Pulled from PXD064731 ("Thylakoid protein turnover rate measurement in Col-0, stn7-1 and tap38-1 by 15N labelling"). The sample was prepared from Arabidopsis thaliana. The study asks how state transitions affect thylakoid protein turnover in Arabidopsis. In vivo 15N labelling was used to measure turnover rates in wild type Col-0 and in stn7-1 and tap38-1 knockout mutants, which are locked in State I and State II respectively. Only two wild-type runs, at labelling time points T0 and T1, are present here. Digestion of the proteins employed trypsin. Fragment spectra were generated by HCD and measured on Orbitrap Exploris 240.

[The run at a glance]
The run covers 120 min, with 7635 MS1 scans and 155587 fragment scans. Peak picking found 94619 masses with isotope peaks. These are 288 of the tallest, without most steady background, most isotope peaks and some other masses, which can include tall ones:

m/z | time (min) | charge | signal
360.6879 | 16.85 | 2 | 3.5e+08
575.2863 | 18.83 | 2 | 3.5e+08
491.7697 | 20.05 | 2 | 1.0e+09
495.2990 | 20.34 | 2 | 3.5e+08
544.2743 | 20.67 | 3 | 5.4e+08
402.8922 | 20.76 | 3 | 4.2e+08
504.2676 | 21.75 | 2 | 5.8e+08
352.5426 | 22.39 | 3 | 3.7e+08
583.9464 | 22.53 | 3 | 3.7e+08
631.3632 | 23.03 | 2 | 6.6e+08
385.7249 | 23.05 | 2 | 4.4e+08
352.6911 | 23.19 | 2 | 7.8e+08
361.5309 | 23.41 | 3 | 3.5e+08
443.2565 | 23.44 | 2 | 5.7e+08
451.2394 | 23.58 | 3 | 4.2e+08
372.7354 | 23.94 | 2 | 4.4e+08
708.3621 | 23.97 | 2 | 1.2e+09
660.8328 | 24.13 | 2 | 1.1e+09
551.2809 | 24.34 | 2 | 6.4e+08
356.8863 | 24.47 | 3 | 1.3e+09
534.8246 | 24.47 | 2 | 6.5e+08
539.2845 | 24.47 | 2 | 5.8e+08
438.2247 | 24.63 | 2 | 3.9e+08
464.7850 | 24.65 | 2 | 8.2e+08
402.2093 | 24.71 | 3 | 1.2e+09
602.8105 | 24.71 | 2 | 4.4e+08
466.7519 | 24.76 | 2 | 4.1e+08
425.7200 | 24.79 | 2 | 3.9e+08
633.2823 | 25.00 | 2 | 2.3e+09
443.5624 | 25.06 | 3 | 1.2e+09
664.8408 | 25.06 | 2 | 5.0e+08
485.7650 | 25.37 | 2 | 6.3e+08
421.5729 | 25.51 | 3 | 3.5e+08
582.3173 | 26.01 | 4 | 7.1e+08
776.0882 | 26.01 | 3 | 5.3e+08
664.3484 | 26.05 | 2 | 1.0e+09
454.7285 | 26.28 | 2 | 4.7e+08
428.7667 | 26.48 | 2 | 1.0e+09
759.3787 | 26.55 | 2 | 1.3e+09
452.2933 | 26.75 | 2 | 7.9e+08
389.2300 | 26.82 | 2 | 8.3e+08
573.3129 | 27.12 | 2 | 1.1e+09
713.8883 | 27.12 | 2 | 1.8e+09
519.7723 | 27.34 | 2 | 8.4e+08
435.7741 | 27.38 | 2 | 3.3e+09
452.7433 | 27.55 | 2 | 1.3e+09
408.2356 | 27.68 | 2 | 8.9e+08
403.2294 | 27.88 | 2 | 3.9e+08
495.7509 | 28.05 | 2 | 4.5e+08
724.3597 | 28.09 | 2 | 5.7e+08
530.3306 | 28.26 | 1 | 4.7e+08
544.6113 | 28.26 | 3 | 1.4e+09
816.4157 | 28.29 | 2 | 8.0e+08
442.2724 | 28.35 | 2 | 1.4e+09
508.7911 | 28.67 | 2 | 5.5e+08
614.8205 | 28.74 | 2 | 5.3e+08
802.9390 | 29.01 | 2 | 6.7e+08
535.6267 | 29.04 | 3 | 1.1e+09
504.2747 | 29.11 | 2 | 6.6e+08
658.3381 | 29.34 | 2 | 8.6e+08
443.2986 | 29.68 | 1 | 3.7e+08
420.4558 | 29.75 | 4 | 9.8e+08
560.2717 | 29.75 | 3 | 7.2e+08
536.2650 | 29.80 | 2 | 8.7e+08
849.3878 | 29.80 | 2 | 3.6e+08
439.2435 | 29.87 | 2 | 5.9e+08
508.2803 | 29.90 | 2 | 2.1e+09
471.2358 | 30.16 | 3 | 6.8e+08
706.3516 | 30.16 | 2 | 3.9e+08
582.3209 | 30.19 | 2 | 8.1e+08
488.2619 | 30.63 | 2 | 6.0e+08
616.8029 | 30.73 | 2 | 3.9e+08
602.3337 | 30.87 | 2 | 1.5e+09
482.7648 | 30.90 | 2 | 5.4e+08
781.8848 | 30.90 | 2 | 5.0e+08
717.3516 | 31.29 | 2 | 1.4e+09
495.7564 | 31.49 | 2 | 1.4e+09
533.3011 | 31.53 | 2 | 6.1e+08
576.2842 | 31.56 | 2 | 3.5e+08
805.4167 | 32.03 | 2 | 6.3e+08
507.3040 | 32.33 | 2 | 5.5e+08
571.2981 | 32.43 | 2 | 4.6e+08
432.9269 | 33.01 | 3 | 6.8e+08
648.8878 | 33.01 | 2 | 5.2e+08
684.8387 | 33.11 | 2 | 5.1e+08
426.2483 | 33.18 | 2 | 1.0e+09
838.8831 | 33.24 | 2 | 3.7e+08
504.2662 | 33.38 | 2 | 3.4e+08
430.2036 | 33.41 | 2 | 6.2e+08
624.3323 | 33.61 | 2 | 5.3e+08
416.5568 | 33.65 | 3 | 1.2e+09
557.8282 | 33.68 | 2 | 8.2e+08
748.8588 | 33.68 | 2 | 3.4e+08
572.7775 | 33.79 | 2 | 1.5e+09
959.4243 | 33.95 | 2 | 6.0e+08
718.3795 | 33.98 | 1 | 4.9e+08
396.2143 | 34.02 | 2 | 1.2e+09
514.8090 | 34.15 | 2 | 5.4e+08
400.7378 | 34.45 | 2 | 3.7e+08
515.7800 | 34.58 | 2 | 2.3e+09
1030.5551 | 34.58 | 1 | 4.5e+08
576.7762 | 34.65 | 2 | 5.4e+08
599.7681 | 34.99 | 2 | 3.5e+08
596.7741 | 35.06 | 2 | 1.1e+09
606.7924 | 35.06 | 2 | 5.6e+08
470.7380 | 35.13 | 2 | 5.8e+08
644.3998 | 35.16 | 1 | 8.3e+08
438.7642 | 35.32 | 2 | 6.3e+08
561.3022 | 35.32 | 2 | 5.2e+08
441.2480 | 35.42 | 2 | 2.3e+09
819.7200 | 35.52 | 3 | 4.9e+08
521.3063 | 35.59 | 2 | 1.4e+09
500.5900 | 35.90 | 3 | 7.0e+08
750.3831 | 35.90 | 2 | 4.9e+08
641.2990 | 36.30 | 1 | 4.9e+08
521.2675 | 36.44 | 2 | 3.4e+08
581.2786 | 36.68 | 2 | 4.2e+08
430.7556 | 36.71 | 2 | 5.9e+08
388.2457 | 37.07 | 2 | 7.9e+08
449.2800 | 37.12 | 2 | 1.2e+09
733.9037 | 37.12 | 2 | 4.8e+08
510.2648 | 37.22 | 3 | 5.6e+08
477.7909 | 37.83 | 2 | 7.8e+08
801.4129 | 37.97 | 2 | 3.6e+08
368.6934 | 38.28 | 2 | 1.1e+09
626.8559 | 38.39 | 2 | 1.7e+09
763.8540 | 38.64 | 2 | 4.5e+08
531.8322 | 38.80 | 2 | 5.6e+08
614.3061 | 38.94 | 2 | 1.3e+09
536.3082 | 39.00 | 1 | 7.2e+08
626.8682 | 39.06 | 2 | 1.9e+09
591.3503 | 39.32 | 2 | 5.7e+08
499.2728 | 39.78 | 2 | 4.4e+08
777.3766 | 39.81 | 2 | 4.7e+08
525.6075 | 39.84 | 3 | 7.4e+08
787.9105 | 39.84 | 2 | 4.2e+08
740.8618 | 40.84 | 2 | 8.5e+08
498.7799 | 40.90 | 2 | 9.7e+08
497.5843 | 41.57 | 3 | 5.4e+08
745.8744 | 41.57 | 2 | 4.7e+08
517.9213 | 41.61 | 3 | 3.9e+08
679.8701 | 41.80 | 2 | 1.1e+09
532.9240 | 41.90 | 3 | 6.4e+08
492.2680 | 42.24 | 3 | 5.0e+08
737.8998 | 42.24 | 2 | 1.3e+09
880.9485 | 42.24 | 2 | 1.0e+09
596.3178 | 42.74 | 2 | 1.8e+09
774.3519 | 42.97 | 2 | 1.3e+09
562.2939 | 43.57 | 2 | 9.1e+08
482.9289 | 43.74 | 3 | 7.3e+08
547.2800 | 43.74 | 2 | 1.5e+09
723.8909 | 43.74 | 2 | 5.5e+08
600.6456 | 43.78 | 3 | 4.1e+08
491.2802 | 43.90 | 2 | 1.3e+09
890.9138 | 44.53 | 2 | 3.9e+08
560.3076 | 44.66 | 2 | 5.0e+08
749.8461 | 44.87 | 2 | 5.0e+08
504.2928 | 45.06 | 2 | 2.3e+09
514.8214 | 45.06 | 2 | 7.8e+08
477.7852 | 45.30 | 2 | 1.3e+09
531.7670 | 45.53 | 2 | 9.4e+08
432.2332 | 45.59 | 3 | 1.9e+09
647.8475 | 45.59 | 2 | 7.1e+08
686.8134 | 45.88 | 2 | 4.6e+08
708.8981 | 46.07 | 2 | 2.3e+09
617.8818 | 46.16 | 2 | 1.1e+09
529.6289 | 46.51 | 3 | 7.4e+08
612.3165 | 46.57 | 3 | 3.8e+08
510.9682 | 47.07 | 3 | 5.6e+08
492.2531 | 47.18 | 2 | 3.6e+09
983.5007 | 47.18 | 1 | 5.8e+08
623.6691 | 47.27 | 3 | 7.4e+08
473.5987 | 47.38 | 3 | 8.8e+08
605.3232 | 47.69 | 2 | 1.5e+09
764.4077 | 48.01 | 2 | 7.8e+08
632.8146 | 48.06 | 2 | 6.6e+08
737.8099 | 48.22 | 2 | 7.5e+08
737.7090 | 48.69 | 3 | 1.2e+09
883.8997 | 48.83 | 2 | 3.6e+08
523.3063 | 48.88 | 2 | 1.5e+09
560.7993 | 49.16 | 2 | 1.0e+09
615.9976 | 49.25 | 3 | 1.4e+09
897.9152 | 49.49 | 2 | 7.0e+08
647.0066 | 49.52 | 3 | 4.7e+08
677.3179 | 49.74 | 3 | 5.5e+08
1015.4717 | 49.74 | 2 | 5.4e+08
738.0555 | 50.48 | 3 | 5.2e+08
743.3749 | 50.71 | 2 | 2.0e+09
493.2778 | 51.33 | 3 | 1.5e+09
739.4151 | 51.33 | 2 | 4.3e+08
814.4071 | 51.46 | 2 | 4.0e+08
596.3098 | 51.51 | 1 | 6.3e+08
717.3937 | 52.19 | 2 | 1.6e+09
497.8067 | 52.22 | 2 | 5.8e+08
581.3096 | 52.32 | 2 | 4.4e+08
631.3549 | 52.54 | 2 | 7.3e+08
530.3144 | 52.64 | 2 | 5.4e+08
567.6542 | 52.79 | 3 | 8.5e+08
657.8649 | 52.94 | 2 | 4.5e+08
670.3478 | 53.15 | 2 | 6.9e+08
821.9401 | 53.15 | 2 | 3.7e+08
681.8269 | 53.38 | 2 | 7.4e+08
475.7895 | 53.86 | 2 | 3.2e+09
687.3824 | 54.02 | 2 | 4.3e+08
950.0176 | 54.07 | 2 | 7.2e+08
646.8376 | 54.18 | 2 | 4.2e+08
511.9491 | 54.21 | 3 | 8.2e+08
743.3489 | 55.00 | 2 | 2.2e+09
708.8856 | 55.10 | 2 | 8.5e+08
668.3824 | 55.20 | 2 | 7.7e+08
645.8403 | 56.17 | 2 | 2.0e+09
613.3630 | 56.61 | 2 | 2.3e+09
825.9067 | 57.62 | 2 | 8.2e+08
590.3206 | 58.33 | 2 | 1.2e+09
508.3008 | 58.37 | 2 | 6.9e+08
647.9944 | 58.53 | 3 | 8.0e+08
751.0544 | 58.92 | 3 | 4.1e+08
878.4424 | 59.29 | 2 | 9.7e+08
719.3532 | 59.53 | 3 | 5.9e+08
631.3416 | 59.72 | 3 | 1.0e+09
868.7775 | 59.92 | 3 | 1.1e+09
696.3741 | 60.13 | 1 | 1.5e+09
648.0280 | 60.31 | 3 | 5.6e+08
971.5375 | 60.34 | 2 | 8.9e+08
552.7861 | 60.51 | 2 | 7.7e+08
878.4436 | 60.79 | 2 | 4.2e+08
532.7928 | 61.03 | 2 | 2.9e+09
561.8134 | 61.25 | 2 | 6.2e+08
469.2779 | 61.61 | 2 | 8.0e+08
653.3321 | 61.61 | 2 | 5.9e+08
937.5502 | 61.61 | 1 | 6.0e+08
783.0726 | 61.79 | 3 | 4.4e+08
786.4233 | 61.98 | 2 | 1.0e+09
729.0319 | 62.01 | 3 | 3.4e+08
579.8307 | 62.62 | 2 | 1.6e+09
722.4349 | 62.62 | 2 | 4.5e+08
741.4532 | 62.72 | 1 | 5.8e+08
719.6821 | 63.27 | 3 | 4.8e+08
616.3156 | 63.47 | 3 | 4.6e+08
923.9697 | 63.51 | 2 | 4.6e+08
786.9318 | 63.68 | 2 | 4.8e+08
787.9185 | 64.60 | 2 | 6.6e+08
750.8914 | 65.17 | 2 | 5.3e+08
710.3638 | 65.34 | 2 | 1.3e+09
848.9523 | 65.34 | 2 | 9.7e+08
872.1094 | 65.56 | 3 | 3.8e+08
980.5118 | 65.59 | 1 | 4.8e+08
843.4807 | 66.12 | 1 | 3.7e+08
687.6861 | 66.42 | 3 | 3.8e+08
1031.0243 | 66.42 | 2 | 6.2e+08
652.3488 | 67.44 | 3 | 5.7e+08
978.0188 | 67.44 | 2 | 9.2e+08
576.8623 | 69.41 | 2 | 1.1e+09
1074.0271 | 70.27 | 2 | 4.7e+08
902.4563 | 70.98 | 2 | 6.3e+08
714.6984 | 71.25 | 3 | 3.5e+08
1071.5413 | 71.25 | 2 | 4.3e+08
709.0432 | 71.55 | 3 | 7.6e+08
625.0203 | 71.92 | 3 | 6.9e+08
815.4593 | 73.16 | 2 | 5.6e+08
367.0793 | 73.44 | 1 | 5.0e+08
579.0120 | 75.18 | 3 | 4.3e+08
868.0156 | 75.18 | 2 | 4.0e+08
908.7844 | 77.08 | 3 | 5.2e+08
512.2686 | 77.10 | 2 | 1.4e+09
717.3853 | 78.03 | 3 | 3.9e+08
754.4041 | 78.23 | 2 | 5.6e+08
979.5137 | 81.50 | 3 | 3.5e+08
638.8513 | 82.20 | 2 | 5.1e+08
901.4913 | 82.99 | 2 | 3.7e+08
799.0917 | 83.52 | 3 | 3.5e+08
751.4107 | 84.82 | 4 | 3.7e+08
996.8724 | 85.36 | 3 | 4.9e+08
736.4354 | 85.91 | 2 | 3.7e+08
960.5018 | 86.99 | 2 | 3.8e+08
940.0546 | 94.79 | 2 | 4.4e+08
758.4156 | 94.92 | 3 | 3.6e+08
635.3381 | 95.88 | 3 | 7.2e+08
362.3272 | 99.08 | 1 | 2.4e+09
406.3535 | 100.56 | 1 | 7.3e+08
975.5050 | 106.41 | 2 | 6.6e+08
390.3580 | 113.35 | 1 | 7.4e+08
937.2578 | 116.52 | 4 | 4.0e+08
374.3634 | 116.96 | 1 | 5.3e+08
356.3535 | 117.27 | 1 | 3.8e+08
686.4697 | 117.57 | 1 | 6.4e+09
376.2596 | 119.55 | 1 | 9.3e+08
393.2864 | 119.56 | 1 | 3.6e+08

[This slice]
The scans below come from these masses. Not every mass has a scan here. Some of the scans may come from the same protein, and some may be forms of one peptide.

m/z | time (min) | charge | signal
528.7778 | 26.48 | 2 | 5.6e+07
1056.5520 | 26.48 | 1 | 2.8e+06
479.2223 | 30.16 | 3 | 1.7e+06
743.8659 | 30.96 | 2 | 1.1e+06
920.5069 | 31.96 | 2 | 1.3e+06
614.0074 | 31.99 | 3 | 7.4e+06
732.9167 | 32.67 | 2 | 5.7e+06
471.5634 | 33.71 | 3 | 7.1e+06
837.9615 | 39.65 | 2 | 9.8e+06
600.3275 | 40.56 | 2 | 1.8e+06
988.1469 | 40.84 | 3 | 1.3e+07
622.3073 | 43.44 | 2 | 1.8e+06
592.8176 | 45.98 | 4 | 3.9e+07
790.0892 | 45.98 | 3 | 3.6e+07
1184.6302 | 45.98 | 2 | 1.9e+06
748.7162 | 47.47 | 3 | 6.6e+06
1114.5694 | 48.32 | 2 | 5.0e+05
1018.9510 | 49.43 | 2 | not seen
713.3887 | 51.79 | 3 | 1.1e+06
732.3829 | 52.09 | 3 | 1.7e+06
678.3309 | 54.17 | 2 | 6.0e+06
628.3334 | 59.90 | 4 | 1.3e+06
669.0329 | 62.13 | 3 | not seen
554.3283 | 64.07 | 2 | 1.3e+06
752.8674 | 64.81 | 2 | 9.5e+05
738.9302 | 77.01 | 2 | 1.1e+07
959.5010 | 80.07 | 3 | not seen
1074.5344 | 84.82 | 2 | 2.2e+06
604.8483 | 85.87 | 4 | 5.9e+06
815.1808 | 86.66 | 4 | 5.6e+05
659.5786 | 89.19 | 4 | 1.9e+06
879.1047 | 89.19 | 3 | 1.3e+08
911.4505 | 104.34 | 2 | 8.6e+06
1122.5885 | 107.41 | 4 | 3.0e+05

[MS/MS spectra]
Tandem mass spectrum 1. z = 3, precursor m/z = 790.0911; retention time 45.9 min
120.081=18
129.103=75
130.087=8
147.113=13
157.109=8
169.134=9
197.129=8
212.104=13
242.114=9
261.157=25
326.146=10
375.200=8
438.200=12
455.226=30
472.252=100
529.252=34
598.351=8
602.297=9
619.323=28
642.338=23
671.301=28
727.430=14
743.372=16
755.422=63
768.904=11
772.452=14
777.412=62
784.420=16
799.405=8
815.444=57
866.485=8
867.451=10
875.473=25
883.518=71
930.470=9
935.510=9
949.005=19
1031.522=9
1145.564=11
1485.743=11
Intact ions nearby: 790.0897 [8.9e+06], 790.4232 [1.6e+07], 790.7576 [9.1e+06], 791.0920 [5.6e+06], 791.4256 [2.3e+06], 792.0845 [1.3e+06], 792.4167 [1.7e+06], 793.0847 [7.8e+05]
Matched peaks: 120.081: Imm-F; 129.103: y1-H2O; 130.087: y1-NH3; 147.113: y1; 169.134: int. PV-CO; 197.129: int. PV; 212.104: int. PN; 242.114: int. PGS; 261.157: y2; 326.146: int. PNN; 375.200: y3; 455.226: y4-NH3; 472.252: y4; 529.252: b4; 602.297: y5-NH3; 619.323: y5; 642.338: b5; 727.430: a6; 743.372: y14^2+; 755.422: b6; 777.412: b14^2+; 815.444: y7; 866.485: b7-NH3; 875.473: b16^2+; 883.518: b7; 930.470: y8; 949.005: b17^2+; 1031.522: y9; 1145.564: y10; 1485.743: y14
First choice: RWADIIKPGSVNTDPVFPNNK
Match confidence: almost certain, 99%

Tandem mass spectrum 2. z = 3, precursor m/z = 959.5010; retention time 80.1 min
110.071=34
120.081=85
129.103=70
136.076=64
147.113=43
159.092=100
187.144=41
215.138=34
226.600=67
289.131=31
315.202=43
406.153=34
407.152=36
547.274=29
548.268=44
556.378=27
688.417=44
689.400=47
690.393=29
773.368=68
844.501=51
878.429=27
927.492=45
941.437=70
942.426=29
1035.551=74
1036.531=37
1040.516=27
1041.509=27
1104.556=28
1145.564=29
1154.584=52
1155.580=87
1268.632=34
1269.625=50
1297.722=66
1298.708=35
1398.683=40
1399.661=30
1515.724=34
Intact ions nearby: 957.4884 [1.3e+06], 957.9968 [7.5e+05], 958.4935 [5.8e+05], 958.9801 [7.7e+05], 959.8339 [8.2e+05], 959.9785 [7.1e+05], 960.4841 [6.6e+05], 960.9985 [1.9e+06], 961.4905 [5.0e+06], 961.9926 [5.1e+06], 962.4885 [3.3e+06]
Matched peaks: 120.081: Imm-F; 129.103: y1-H2O; 136.076: Imm-Y; 147.113: y1; 159.092: Imm-W; 187.144: a2; 215.138: b2; 556.378: y5; 1035.551: y20^2+; 1145.564: y22^2+; 1297.722: y13
First choice: LTGTDVGYPGGLWFDPLGWGSGSPAKLK
Match confidence: highly likely, 90%

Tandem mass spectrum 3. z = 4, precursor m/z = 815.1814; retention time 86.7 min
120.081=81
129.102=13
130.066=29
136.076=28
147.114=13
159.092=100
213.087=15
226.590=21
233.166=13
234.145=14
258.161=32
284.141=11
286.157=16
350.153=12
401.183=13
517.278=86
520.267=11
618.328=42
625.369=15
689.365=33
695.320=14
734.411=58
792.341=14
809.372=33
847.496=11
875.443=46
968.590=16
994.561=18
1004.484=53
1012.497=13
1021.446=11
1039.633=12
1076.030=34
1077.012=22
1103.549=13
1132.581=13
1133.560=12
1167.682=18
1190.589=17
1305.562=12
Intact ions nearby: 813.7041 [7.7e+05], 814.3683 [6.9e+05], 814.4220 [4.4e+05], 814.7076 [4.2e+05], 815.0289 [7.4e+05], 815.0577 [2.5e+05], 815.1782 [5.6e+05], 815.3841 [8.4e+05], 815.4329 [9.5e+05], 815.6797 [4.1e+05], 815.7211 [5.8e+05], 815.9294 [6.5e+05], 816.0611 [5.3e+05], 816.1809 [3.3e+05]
Matched peaks: 120.081: Imm-F; 129.102: y1-H2O; 147.114: y1; 159.092: Imm-W; 734.411: y6; 847.496: y7; 994.561: y8; 1076.030: b19^2+; 1132.581: b20^2+
First choice: WNVQAEIVHC[+57.0215]RWAMLGAAGIFIPEFLTK
Match confidence: about even, 60%

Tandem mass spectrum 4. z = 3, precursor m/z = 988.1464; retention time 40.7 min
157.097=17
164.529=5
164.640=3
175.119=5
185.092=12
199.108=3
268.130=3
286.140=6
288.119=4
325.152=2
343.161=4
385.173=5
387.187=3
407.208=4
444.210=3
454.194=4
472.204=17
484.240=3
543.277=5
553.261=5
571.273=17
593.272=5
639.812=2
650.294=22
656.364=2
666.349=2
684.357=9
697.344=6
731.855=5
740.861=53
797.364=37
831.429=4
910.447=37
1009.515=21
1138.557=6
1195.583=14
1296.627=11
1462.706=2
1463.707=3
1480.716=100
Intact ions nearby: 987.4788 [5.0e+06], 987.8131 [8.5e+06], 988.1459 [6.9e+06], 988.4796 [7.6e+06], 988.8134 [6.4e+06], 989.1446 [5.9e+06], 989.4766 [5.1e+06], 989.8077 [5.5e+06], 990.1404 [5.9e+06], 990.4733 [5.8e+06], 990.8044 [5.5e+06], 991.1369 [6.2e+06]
Matched peaks: none made
First choice: no peptide assigned

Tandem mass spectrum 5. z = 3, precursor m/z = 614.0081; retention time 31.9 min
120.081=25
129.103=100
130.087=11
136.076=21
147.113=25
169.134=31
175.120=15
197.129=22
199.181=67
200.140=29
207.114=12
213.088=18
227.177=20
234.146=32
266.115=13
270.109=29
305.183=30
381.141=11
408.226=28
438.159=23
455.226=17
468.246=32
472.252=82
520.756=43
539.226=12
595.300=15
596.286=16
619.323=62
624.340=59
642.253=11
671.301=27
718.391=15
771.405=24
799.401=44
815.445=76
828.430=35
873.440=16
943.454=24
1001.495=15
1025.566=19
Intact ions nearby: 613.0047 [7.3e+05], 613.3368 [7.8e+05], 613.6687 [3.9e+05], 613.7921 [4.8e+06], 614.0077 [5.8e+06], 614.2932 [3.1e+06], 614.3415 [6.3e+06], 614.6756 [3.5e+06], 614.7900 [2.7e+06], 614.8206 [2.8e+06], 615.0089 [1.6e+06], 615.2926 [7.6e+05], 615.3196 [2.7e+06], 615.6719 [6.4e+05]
Relative to scan 1, this peptide measures about 528.25 Da lighter. Shared peaks include scan 1's y1, y4, y5 and y7. Shifted by that mass: scan 1's b6 to 227.177 (b2 here).
Matched peaks: 120.081: Imm-F; 129.103: y1-H2O; 130.087: y1-NH3; 147.113: y1; 169.134: b3-H2O^2+; 199.181: a2; 227.177: b2; 408.226: y7^2+; 455.226: y4-NH3; 472.252: y4; 619.323: y5; 718.391: y6; 815.445: y7; 1025.566: b10
First choice: IIKPGSVNTDPVFPNNK
Match confidence: highly likely, 90%

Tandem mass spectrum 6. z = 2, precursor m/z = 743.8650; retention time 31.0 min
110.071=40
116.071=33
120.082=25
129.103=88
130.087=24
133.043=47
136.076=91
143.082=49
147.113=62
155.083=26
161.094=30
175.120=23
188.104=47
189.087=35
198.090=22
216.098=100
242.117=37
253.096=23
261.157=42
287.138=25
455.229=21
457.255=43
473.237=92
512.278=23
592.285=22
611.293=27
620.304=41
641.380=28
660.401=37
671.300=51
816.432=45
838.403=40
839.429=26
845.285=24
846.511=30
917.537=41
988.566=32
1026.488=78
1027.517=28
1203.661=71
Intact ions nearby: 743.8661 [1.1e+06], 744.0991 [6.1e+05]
Matched peaks: 120.082: Imm-F; 129.103: y1-H2O; 130.087: y1-NH3; 147.113: y1; 155.083: b2; 242.117: b3; 261.157: y2; 455.229: b5; 473.237: y4; 620.304: y5; 671.300: b7; 816.432: y7
First choice: PGSVNTDPVFPN[+0.9840]NK
Match confidence: highly likely, 90%
Other contenders: PGSVNTDPVFPNN[+0.9840]K (less likely, 5%)

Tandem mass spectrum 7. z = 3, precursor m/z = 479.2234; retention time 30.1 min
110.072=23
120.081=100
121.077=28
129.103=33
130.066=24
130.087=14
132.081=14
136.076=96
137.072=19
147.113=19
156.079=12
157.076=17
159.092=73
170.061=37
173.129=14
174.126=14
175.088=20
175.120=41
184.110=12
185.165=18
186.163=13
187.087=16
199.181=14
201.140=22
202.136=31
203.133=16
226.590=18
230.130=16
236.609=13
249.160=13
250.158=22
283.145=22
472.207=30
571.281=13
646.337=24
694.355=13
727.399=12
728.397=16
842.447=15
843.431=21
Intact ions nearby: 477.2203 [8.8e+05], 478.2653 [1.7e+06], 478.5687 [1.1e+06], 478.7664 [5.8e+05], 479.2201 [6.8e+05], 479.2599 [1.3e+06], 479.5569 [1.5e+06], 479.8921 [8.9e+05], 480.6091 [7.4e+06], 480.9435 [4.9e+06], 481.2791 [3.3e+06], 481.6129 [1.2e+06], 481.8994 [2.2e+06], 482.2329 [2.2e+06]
Matched peaks: none made
First choice: unassigned

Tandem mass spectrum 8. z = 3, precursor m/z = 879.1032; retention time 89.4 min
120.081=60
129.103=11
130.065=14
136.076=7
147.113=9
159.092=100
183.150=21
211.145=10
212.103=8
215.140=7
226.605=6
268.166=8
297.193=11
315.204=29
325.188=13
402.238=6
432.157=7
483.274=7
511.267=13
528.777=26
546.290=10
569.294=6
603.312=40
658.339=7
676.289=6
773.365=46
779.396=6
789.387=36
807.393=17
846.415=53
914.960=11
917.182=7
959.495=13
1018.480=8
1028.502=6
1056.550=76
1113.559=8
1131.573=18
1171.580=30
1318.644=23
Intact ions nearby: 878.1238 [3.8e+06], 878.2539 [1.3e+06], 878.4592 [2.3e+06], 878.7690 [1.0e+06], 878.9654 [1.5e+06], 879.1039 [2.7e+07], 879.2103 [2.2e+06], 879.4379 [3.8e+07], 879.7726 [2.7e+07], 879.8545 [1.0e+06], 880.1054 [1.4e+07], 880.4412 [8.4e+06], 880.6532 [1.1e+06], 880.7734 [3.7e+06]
Relative to scan 2, the neutral mass is about 241.19 Da lighter. Recurring here: scan 2's b2 and y1. Moved by the same mass, divided by the ion's charge: that scan's y13 to 1056.550 (y11 here), y20^2+ to 914.960 (y18^2+ here).
Matched peaks: 120.081: Imm-F; 129.103: y1-H2O; 136.076: Imm-Y; 147.113: y1; 159.092: Imm-W; 183.150: int. PL-CO; 211.145: int. PL; 212.103: int. PGG; 215.140: b2; 268.166: int. PLG; 297.193: y3-H2O; 315.204: y3; 325.188: int. PGGL; 402.238: y4; 511.267: int. PGGLW; 528.777: y11^2+; 546.290: y6; 569.294: b6-H2O; 603.312: y7; 658.339: int. PGGLWF; 779.396: a8; 789.387: y8; 807.393: b8; 846.415: y9; 914.960: y18^2+; 959.495: y10; 1018.480: b11; 1056.550: y11; 1113.559: b12-H2O; 1131.573: b12; 1171.580: y12; 1318.644: y13
First choice: LTGTDVGYPGGLWFDPLGWGSGSPAK
Match confidence: almost certain, 99%

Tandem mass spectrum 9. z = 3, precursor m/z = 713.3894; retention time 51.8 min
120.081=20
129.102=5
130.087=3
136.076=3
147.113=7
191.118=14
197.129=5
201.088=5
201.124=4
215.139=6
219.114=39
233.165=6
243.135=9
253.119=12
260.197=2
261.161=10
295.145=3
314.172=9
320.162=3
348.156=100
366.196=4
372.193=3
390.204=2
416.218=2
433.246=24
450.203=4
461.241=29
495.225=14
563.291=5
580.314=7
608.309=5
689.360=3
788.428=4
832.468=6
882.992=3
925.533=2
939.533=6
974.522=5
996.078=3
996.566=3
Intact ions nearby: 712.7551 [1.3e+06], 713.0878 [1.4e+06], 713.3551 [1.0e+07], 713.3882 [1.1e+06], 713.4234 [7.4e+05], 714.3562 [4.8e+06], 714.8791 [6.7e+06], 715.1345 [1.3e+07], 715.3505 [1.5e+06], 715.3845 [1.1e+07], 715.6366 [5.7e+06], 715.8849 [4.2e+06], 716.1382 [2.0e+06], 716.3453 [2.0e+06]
Matched peaks: 689.360: y6; 788.428: y7; 974.522: y9
First choice: LMLAHAASAQGISVVEQVTGR
Match confidence: about even, 60%

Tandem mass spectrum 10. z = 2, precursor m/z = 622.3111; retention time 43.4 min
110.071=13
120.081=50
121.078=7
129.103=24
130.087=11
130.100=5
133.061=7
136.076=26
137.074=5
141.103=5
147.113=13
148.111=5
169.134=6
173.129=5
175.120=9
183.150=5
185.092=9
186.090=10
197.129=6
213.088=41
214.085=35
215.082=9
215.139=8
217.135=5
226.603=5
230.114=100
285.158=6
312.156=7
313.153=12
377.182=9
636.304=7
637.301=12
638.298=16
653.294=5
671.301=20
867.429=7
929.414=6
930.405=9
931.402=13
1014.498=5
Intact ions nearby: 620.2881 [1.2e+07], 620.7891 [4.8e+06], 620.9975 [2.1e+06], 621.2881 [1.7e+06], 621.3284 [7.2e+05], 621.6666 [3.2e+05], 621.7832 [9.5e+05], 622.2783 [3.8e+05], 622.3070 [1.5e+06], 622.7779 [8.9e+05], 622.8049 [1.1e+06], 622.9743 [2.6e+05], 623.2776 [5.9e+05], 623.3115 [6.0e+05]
Matched peaks: 120.081: Imm-F; 133.061: y1; 169.134: int. PV-CO; 197.129: int. PV; 213.088: y2-NH3; 230.114: y2; 312.156: int. DPV; 377.182: y3; 653.294: b7-H2O; 671.301: b7; 867.429: b9; 1014.498: b10
First choice: PGSVNTDPVFPN
Match confidence: about even, 60%

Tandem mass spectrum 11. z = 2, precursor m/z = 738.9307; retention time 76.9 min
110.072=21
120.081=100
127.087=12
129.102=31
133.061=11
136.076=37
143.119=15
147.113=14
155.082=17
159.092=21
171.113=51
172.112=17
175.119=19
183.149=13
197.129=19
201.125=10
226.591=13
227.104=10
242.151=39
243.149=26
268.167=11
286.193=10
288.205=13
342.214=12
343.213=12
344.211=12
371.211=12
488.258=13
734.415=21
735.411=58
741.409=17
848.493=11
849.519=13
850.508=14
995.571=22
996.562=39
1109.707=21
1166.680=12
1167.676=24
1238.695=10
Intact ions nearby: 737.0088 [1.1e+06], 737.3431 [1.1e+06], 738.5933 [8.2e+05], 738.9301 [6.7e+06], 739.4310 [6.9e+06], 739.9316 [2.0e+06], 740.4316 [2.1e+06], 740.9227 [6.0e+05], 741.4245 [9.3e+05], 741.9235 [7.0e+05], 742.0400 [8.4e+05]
Matched peaks: 120.081: Imm-F; 129.102: y1-H2O; 143.119: a2; 147.113: y1; 171.113: b2; 242.151: b3; 734.415: y6
First choice: LGAAGIFIPEFLTK
Match confidence: about even, 40%

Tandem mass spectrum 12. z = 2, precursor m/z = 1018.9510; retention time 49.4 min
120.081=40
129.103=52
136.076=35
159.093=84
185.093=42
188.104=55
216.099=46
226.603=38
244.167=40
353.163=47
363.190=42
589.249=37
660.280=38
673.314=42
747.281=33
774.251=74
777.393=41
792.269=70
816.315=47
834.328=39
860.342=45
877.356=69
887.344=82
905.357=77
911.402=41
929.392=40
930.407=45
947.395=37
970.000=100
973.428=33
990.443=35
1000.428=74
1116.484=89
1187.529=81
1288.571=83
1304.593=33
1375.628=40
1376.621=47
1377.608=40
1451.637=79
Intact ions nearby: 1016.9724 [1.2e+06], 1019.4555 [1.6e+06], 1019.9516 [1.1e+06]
Matched peaks: 120.081: Imm-F; 129.103: y1-H2O; 136.076: Imm-Y; 159.093: Imm-W; 188.104: a2; 216.099: b2; 363.190: y3; 673.314: y5; 911.402: y15^2+; 930.407: y7; 1116.484: y9; 1187.529: y10; 1288.571: y11; 1451.637: y12
First choice: NTPSWYTAGEQEYFTDK
Match confidence: almost certain, 99%

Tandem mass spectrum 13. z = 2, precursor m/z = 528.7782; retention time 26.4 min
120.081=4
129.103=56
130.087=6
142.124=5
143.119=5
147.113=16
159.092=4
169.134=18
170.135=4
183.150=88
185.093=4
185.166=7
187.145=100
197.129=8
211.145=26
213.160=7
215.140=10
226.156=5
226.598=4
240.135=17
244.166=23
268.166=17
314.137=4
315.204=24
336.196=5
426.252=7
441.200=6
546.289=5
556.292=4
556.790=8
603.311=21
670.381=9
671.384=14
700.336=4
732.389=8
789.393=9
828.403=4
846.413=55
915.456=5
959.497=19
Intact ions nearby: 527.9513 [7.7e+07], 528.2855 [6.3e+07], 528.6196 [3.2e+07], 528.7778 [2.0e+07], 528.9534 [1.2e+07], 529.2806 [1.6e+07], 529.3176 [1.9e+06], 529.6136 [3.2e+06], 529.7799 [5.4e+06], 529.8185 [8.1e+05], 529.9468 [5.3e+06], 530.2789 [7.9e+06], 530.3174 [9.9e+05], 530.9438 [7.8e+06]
Against scan 8, the neutral mass is about 1578.75 Da lighter. The peaks in common include that scan's y1, y3, y6, y7, y8, y9 and y10.
Matched peaks: 129.103: y1-H2O; 130.087: y1-NH3; 147.113: y1; 159.092: Imm-W; 183.150: a2; 185.093: int. SP; 211.145: b2; 268.166: b3; 315.204: y3; 546.289: y6; 603.311: y7; 789.393: y8; 828.403: y9-H2O; 846.413: y9; 959.497: y10
First choice: PLGWGSGSPAK
Match confidence: almost certain, 98%

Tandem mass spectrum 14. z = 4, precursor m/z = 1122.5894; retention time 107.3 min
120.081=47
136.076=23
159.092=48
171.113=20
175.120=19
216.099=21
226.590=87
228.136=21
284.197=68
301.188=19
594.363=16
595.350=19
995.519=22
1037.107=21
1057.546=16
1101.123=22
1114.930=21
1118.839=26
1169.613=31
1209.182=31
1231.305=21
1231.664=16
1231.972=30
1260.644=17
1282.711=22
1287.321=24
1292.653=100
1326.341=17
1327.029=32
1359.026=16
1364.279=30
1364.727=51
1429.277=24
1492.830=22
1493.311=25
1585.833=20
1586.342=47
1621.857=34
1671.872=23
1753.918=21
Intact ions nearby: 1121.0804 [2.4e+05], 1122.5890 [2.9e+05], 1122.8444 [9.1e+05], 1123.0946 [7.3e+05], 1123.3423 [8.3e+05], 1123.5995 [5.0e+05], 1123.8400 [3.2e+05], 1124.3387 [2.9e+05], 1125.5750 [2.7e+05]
Matched peaks: 120.081: Imm-F; 136.076: Imm-Y; 159.092: Imm-W; 171.113: b2; 175.120: y1; 216.099: int. NT; 228.136: int. LN; 284.197: b3; 594.363: b6-H2O; 595.350: b6-NH3; 995.519: y25^3+; 1037.107: y18^2+; 1057.546: y27^3+; 1101.123: y19^2+; 1114.930: y29^3+; 1209.182: y21^2+; 1231.305: y31^3+; 1282.711: y22^2+; 1292.653: y33^3+; 1326.341: y34^3+; 1585.833: y27^2+; 1586.342: y27^2+ iso1; 1671.872: y29^2+
First choice: IGILNTPSWYTAGEQEYFTDKTTLFVVELILIGWAEGRR
Match confidence: highly likely, 90%

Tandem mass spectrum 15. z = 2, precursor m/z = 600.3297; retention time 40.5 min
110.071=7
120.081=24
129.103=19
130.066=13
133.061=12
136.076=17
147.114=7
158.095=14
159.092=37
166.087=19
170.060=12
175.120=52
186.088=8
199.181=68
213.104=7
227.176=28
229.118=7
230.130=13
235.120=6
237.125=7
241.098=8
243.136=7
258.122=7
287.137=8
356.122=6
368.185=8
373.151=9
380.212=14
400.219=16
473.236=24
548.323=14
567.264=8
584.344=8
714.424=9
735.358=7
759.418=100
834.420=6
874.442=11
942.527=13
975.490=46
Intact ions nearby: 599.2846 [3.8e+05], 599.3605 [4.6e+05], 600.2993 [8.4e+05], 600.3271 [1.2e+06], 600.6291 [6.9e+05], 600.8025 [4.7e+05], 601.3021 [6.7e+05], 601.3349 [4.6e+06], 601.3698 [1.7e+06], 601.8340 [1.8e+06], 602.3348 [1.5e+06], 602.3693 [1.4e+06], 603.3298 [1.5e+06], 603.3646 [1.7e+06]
Matched peaks: 133.061: y1; 159.092: Imm-W; 230.130: a2; 258.122: b2; 373.151: b3; 473.236: y5; 942.527: y9
First choice: WADIIKPGSVN
Match confidence: highly likely, 85%

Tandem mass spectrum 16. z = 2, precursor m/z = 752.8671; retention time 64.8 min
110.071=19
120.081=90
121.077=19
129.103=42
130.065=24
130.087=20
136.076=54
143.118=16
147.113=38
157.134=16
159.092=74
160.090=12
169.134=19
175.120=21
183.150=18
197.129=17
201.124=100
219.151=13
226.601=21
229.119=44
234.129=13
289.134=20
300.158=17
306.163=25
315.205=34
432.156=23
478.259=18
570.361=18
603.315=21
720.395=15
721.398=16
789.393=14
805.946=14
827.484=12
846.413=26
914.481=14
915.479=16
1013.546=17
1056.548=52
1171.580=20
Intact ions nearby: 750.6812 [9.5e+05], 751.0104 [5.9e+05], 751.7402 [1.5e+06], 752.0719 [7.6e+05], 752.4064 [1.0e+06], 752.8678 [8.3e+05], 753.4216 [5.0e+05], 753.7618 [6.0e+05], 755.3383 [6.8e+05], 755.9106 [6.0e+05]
Against scan 13, the neutral mass is about 448.18 Da heavier. The peaks in common include that scan's y1, y3, y7, y8 and y9.
Matched peaks: 120.081: Imm-F; 129.103: y1-H2O; 130.087: y1-NH3; 147.113: y1; 159.092: Imm-W; 201.124: y2-NH3; 306.163: a2; 315.205: y3; 603.315: y7; 789.393: y8; 846.413: y9; 1056.548: y11; 1171.580: y12
First choice: WFDPLGWGSGSPAK
Match confidence: almost certain, 99%

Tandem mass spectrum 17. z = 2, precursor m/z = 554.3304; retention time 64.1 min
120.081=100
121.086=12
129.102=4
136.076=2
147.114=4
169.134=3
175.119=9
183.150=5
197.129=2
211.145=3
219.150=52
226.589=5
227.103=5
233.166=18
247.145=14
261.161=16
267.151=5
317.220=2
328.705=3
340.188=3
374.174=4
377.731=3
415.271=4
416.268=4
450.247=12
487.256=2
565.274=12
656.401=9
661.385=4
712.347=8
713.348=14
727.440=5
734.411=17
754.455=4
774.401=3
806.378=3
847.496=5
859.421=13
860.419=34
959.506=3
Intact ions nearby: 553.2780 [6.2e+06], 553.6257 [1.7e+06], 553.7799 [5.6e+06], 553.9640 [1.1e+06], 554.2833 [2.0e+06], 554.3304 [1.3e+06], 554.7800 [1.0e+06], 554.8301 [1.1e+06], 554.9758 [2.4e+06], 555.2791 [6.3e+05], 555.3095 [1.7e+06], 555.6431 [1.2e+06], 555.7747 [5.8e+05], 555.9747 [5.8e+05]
Matched peaks: 120.081: Imm-F; 121.086: Imm-F iso1; 129.102: y1-H2O; 147.114: y1; 233.166: a2; 261.161: b2; 340.188: int. IPE; 487.256: int. FIPE; 734.411: y6; 847.496: y7
First choice: IFIPEFLTK
Match confidence: about even, 40%

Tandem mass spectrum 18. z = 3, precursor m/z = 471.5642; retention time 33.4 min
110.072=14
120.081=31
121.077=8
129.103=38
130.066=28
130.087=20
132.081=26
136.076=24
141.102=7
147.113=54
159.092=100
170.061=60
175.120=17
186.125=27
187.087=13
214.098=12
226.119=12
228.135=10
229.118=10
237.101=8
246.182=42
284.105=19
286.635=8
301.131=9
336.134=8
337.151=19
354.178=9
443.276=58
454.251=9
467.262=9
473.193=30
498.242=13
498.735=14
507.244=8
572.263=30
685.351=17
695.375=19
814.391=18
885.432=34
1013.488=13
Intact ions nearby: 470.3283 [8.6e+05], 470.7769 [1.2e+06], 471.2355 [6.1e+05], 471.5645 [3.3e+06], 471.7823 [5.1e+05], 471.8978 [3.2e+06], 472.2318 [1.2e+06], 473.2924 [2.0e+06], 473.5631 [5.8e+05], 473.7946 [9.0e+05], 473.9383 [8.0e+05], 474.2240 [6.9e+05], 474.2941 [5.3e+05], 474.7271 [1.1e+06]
Matched peaks: none made
First choice: unidentified

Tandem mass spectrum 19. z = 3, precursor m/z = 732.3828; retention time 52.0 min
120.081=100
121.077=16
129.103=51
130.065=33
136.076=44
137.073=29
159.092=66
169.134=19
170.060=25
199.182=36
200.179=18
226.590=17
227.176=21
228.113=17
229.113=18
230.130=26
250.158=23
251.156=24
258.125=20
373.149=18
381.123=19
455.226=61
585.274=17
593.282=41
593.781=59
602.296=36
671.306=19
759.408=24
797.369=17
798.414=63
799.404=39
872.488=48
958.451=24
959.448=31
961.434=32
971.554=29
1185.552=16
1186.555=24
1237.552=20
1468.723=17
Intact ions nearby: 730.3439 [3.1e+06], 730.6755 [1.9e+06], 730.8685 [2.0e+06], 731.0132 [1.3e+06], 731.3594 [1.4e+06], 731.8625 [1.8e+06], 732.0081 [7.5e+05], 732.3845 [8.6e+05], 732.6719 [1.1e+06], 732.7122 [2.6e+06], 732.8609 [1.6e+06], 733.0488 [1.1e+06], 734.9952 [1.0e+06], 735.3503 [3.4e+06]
Matched peaks: 120.081: Imm-F; 129.103: y1-H2O; 159.092: Imm-W; 228.113: y4^2+; 230.130: a2; 258.125: b2; 373.149: b3; 455.226: y4; 585.274: y5-NH3; 602.296: y5; 798.414: y7; 1468.723: y14
First choice: WADIIKPGSVNTDPVFPN[-17.0265]NK
Match confidence: less likely, 20%
Other contenders: WADIIKPGSVNTDPVFPNN[-17.0265]K (less likely, 20%)

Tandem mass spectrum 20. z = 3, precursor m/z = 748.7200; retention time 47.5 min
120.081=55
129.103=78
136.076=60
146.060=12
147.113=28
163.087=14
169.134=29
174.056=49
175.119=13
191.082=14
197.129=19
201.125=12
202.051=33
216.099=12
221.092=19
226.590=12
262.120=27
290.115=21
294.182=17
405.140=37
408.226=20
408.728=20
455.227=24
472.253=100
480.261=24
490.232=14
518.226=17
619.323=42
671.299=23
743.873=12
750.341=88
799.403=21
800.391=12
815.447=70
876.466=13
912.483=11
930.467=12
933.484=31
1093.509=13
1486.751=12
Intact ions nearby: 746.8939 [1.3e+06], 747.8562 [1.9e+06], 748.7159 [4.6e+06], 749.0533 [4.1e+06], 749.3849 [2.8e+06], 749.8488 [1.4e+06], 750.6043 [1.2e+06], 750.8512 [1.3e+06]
Matched peaks: 120.081: Imm-F; 129.103: y1-H2O; 147.113: y1; 169.134: int. PV-CO; 191.082: a1; 197.129: int. PV; 216.099: int. NT; 262.120: a2; 290.115: b2; 405.140: b3; 408.226: y7^2+; 408.728: y7^2+ iso1; 455.227: y4-NH3; 472.253: y4; 490.232: a4; 518.226: b4; 619.323: y5; 815.447: y7; 930.467: y8
First choice: W[+31.9898]ADIIKPGSVNTDPVFPNNK
Match confidence: about even, 40%

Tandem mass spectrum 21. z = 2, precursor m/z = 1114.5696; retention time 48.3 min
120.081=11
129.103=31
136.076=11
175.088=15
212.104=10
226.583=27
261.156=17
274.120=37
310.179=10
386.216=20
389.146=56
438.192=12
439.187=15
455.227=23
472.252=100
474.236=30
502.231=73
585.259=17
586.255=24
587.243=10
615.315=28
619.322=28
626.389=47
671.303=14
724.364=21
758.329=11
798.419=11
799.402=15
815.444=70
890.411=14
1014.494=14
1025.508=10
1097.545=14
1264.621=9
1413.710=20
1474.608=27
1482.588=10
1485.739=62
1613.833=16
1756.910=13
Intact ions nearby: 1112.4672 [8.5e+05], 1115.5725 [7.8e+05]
Matched peaks: 120.081: Imm-F; 129.103: y1-H2O; 175.088: a1; 212.104: int. PN; 261.156: y2; 274.120: b2; 389.146: b3; 455.227: y4-NH3; 472.252: y4; 474.236: a4; 502.231: b4; 615.315: b5; 619.322: y5; 798.419: y7-NH3; 815.444: y7; 1014.494: y9-NH3; 1413.710: b13; 1485.739: y14; 1613.833: y15; 1756.910: b16
First choice: W[+15.9949]ADIIKPGSVNTDPVFPNNK
Match confidence: about even, 40%

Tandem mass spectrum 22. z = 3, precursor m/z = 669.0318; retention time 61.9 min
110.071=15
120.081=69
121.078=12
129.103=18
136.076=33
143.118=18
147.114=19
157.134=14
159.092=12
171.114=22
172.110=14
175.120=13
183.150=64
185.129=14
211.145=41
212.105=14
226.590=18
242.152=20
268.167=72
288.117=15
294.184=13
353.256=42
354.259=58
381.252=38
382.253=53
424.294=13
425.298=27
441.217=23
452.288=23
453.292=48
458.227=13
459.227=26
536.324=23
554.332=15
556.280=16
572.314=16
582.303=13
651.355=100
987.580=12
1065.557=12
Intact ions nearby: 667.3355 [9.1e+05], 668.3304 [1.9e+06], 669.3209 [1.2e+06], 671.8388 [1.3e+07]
Matched peaks: 110.071: Imm-H; 120.081: Imm-F; 129.103: y1-H2O; 147.114: y1; 157.134: a2; 185.129: b2; 294.184: y2; 1065.557: y9
First choice: LAVHAHPTLSEVVDELFK
Match confidence: about even, 60%

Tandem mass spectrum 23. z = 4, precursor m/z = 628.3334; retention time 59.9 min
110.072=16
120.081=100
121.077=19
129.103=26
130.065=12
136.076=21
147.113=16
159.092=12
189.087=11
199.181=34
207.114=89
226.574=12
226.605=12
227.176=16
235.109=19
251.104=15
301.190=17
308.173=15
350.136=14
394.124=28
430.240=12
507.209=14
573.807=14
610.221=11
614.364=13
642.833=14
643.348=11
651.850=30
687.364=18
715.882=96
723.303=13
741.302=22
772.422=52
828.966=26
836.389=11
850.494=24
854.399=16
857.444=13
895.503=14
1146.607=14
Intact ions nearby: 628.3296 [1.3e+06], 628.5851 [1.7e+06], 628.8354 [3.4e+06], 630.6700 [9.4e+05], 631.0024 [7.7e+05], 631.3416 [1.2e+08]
Matched peaks: 110.072: Imm-H; 120.081: Imm-F; 129.103: y1-H2O; 136.076: Imm-Y; 147.113: y1; 199.181: int. LI-CO; 207.114: a2; 227.176: int. LI; 235.109: b2; 308.173: int. HAV; 350.136: b3; 394.124: int. DYD; 507.209: int. DYDL; 573.807: y12^2+; 610.221: b5-H2O; 651.850: y14^2+; 687.364: y15^2+; 715.882: y16^2+; 723.303: b6-H2O; 772.422: y17^2+; 828.966: y18^2+; 836.389: b7-H2O; 854.399: b7; 895.503: y9; 1146.607: y12
First choice: SFDYDLIIIGAGVGGHGAALHAVEK
Match confidence: highly likely, 90%

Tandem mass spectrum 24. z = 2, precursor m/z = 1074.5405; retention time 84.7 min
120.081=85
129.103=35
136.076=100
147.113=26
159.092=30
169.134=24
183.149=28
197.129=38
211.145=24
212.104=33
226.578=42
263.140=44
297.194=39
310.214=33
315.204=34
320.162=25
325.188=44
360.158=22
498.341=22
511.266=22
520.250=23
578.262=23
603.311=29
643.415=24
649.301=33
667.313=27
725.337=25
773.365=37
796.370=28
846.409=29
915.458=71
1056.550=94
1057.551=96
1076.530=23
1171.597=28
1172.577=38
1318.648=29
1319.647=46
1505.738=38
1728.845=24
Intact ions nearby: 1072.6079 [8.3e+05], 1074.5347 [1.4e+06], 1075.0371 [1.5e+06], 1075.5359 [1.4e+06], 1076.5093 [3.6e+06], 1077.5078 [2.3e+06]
Compared with scan 8, this peptide measures about 487.22 Da lighter. The peaks in common include scan 8's y1, y3, y7, y9, y11 and y13.
Matched peaks: 120.081: Imm-F; 129.103: a2; 136.076: Imm-Y; 147.113: y1; 159.092: Imm-W; 212.104: int. PGG; 297.194: y3-H2O; 315.204: y3; 320.162: b3; 325.188: int. PGGL; 360.158: int. FDP; 511.266: int. PGGLW; 603.311: y7; 846.409: y9; 1056.550: y11; 1057.551: y11 iso1; 1318.648: y13; 1319.647: y13 iso1
First choice: VGYPGGLWFDPLGWGSGSPAK
Match confidence: highly likely, 90%

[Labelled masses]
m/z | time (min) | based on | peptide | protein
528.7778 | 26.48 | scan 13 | PLGWGSGSPAK | LHCA2
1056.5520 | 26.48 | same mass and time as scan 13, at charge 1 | PLGWGSGSPAK | LHCA2
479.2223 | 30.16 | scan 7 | unknown | -
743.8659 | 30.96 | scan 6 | PGSVNTDPVFPN[+0.9840]NK (site uncertain) | LHCA2
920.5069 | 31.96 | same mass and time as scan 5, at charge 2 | IIKPGSVNTDPVFPNNK | LHCA2
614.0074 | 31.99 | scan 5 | IIKPGSVNTDPVFPNNK | LHCA2
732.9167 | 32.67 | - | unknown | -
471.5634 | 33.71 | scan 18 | unknown | -
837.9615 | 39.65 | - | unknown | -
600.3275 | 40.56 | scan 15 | WADIIKPGSVN | LHCA2
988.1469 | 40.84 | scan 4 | unknown | -
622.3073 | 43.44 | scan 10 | PGSVNTDPVFPN (uncertain) | LHCA2, if the peptide is right
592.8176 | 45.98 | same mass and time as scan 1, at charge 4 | RWADIIKPGSVNTDPVFPNNK | LHCA2
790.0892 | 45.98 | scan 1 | RWADIIKPGSVNTDPVFPNNK | LHCA2
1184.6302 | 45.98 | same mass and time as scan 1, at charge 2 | RWADIIKPGSVNTDPVFPNNK | LHCA2
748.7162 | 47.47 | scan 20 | W[+31.9898]ADIIKPGSVNTDPVFPNNK (only a guess) | LHCA2, if the peptide is right
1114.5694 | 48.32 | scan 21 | W[+15.9949]ADIIKPGSVNTDPVFPNNK (only a guess) | LHCA2, if the peptide is right
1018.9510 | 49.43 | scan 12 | NTPSWYTAGEQEYFTDK | LHCA2
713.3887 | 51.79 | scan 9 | LMLAHAASAQGISVVEQVTGR (uncertain) | LPD2, if the peptide is right
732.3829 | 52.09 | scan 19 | WADIIKPGSVNTDPVFPN[-17.0265]NK (only a guess) | LHCA2, if the peptide is right
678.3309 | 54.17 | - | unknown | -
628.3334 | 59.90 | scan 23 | SFDYDLIIIGAGVGGHGAALHAVEK | LPD2 (or a close relative)
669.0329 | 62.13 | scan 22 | LAVHAHPTLSEVVDELFK (uncertain) | LPD2, if the peptide is right
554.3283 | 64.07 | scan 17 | IFIPEFLTK (only a guess) | LHCA2, if the peptide is right
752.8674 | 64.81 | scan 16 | WFDPLGWGSGSPAK | LHCA2
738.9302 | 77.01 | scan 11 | LGAAGIFIPEFLTK (only a guess) | LHCA2, if the peptide is right
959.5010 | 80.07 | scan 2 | LTGTDVGYPGGLWFDPLGWGSGSPAKLK | LHCA2
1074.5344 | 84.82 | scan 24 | VGYPGGLWFDPLGWGSGSPAK | LHCA2
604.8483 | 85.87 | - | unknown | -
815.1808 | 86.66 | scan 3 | WNVQAEIVHC[+57.0215]RWAMLGAAGIFIPEFLTK (uncertain) | LHCA2, if the peptide is right
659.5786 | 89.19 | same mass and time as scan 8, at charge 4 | LTGTDVGYPGGLWFDPLGWGSGSPAK | LHCA2
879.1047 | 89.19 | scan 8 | LTGTDVGYPGGLWFDPLGWGSGSPAK | LHCA2
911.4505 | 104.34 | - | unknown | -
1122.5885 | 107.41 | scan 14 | IGILNTPSWYTAGEQEYFTDKTTLFVVELILIGWAEGRR | LHCA2

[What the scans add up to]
- Scans 1, 2, 5, 6, 8, 12, 13, 14, 15, 16 and 24: 11 peptides of Photosystem I chlorophyll a/b-binding protein 2, chloroplastic (LHCA2, Q9SYW8). These scans cover residues 117-203 of its 257 residues. Scans 3, 10, 11, 17, 19, 20 and 21 may belong here too.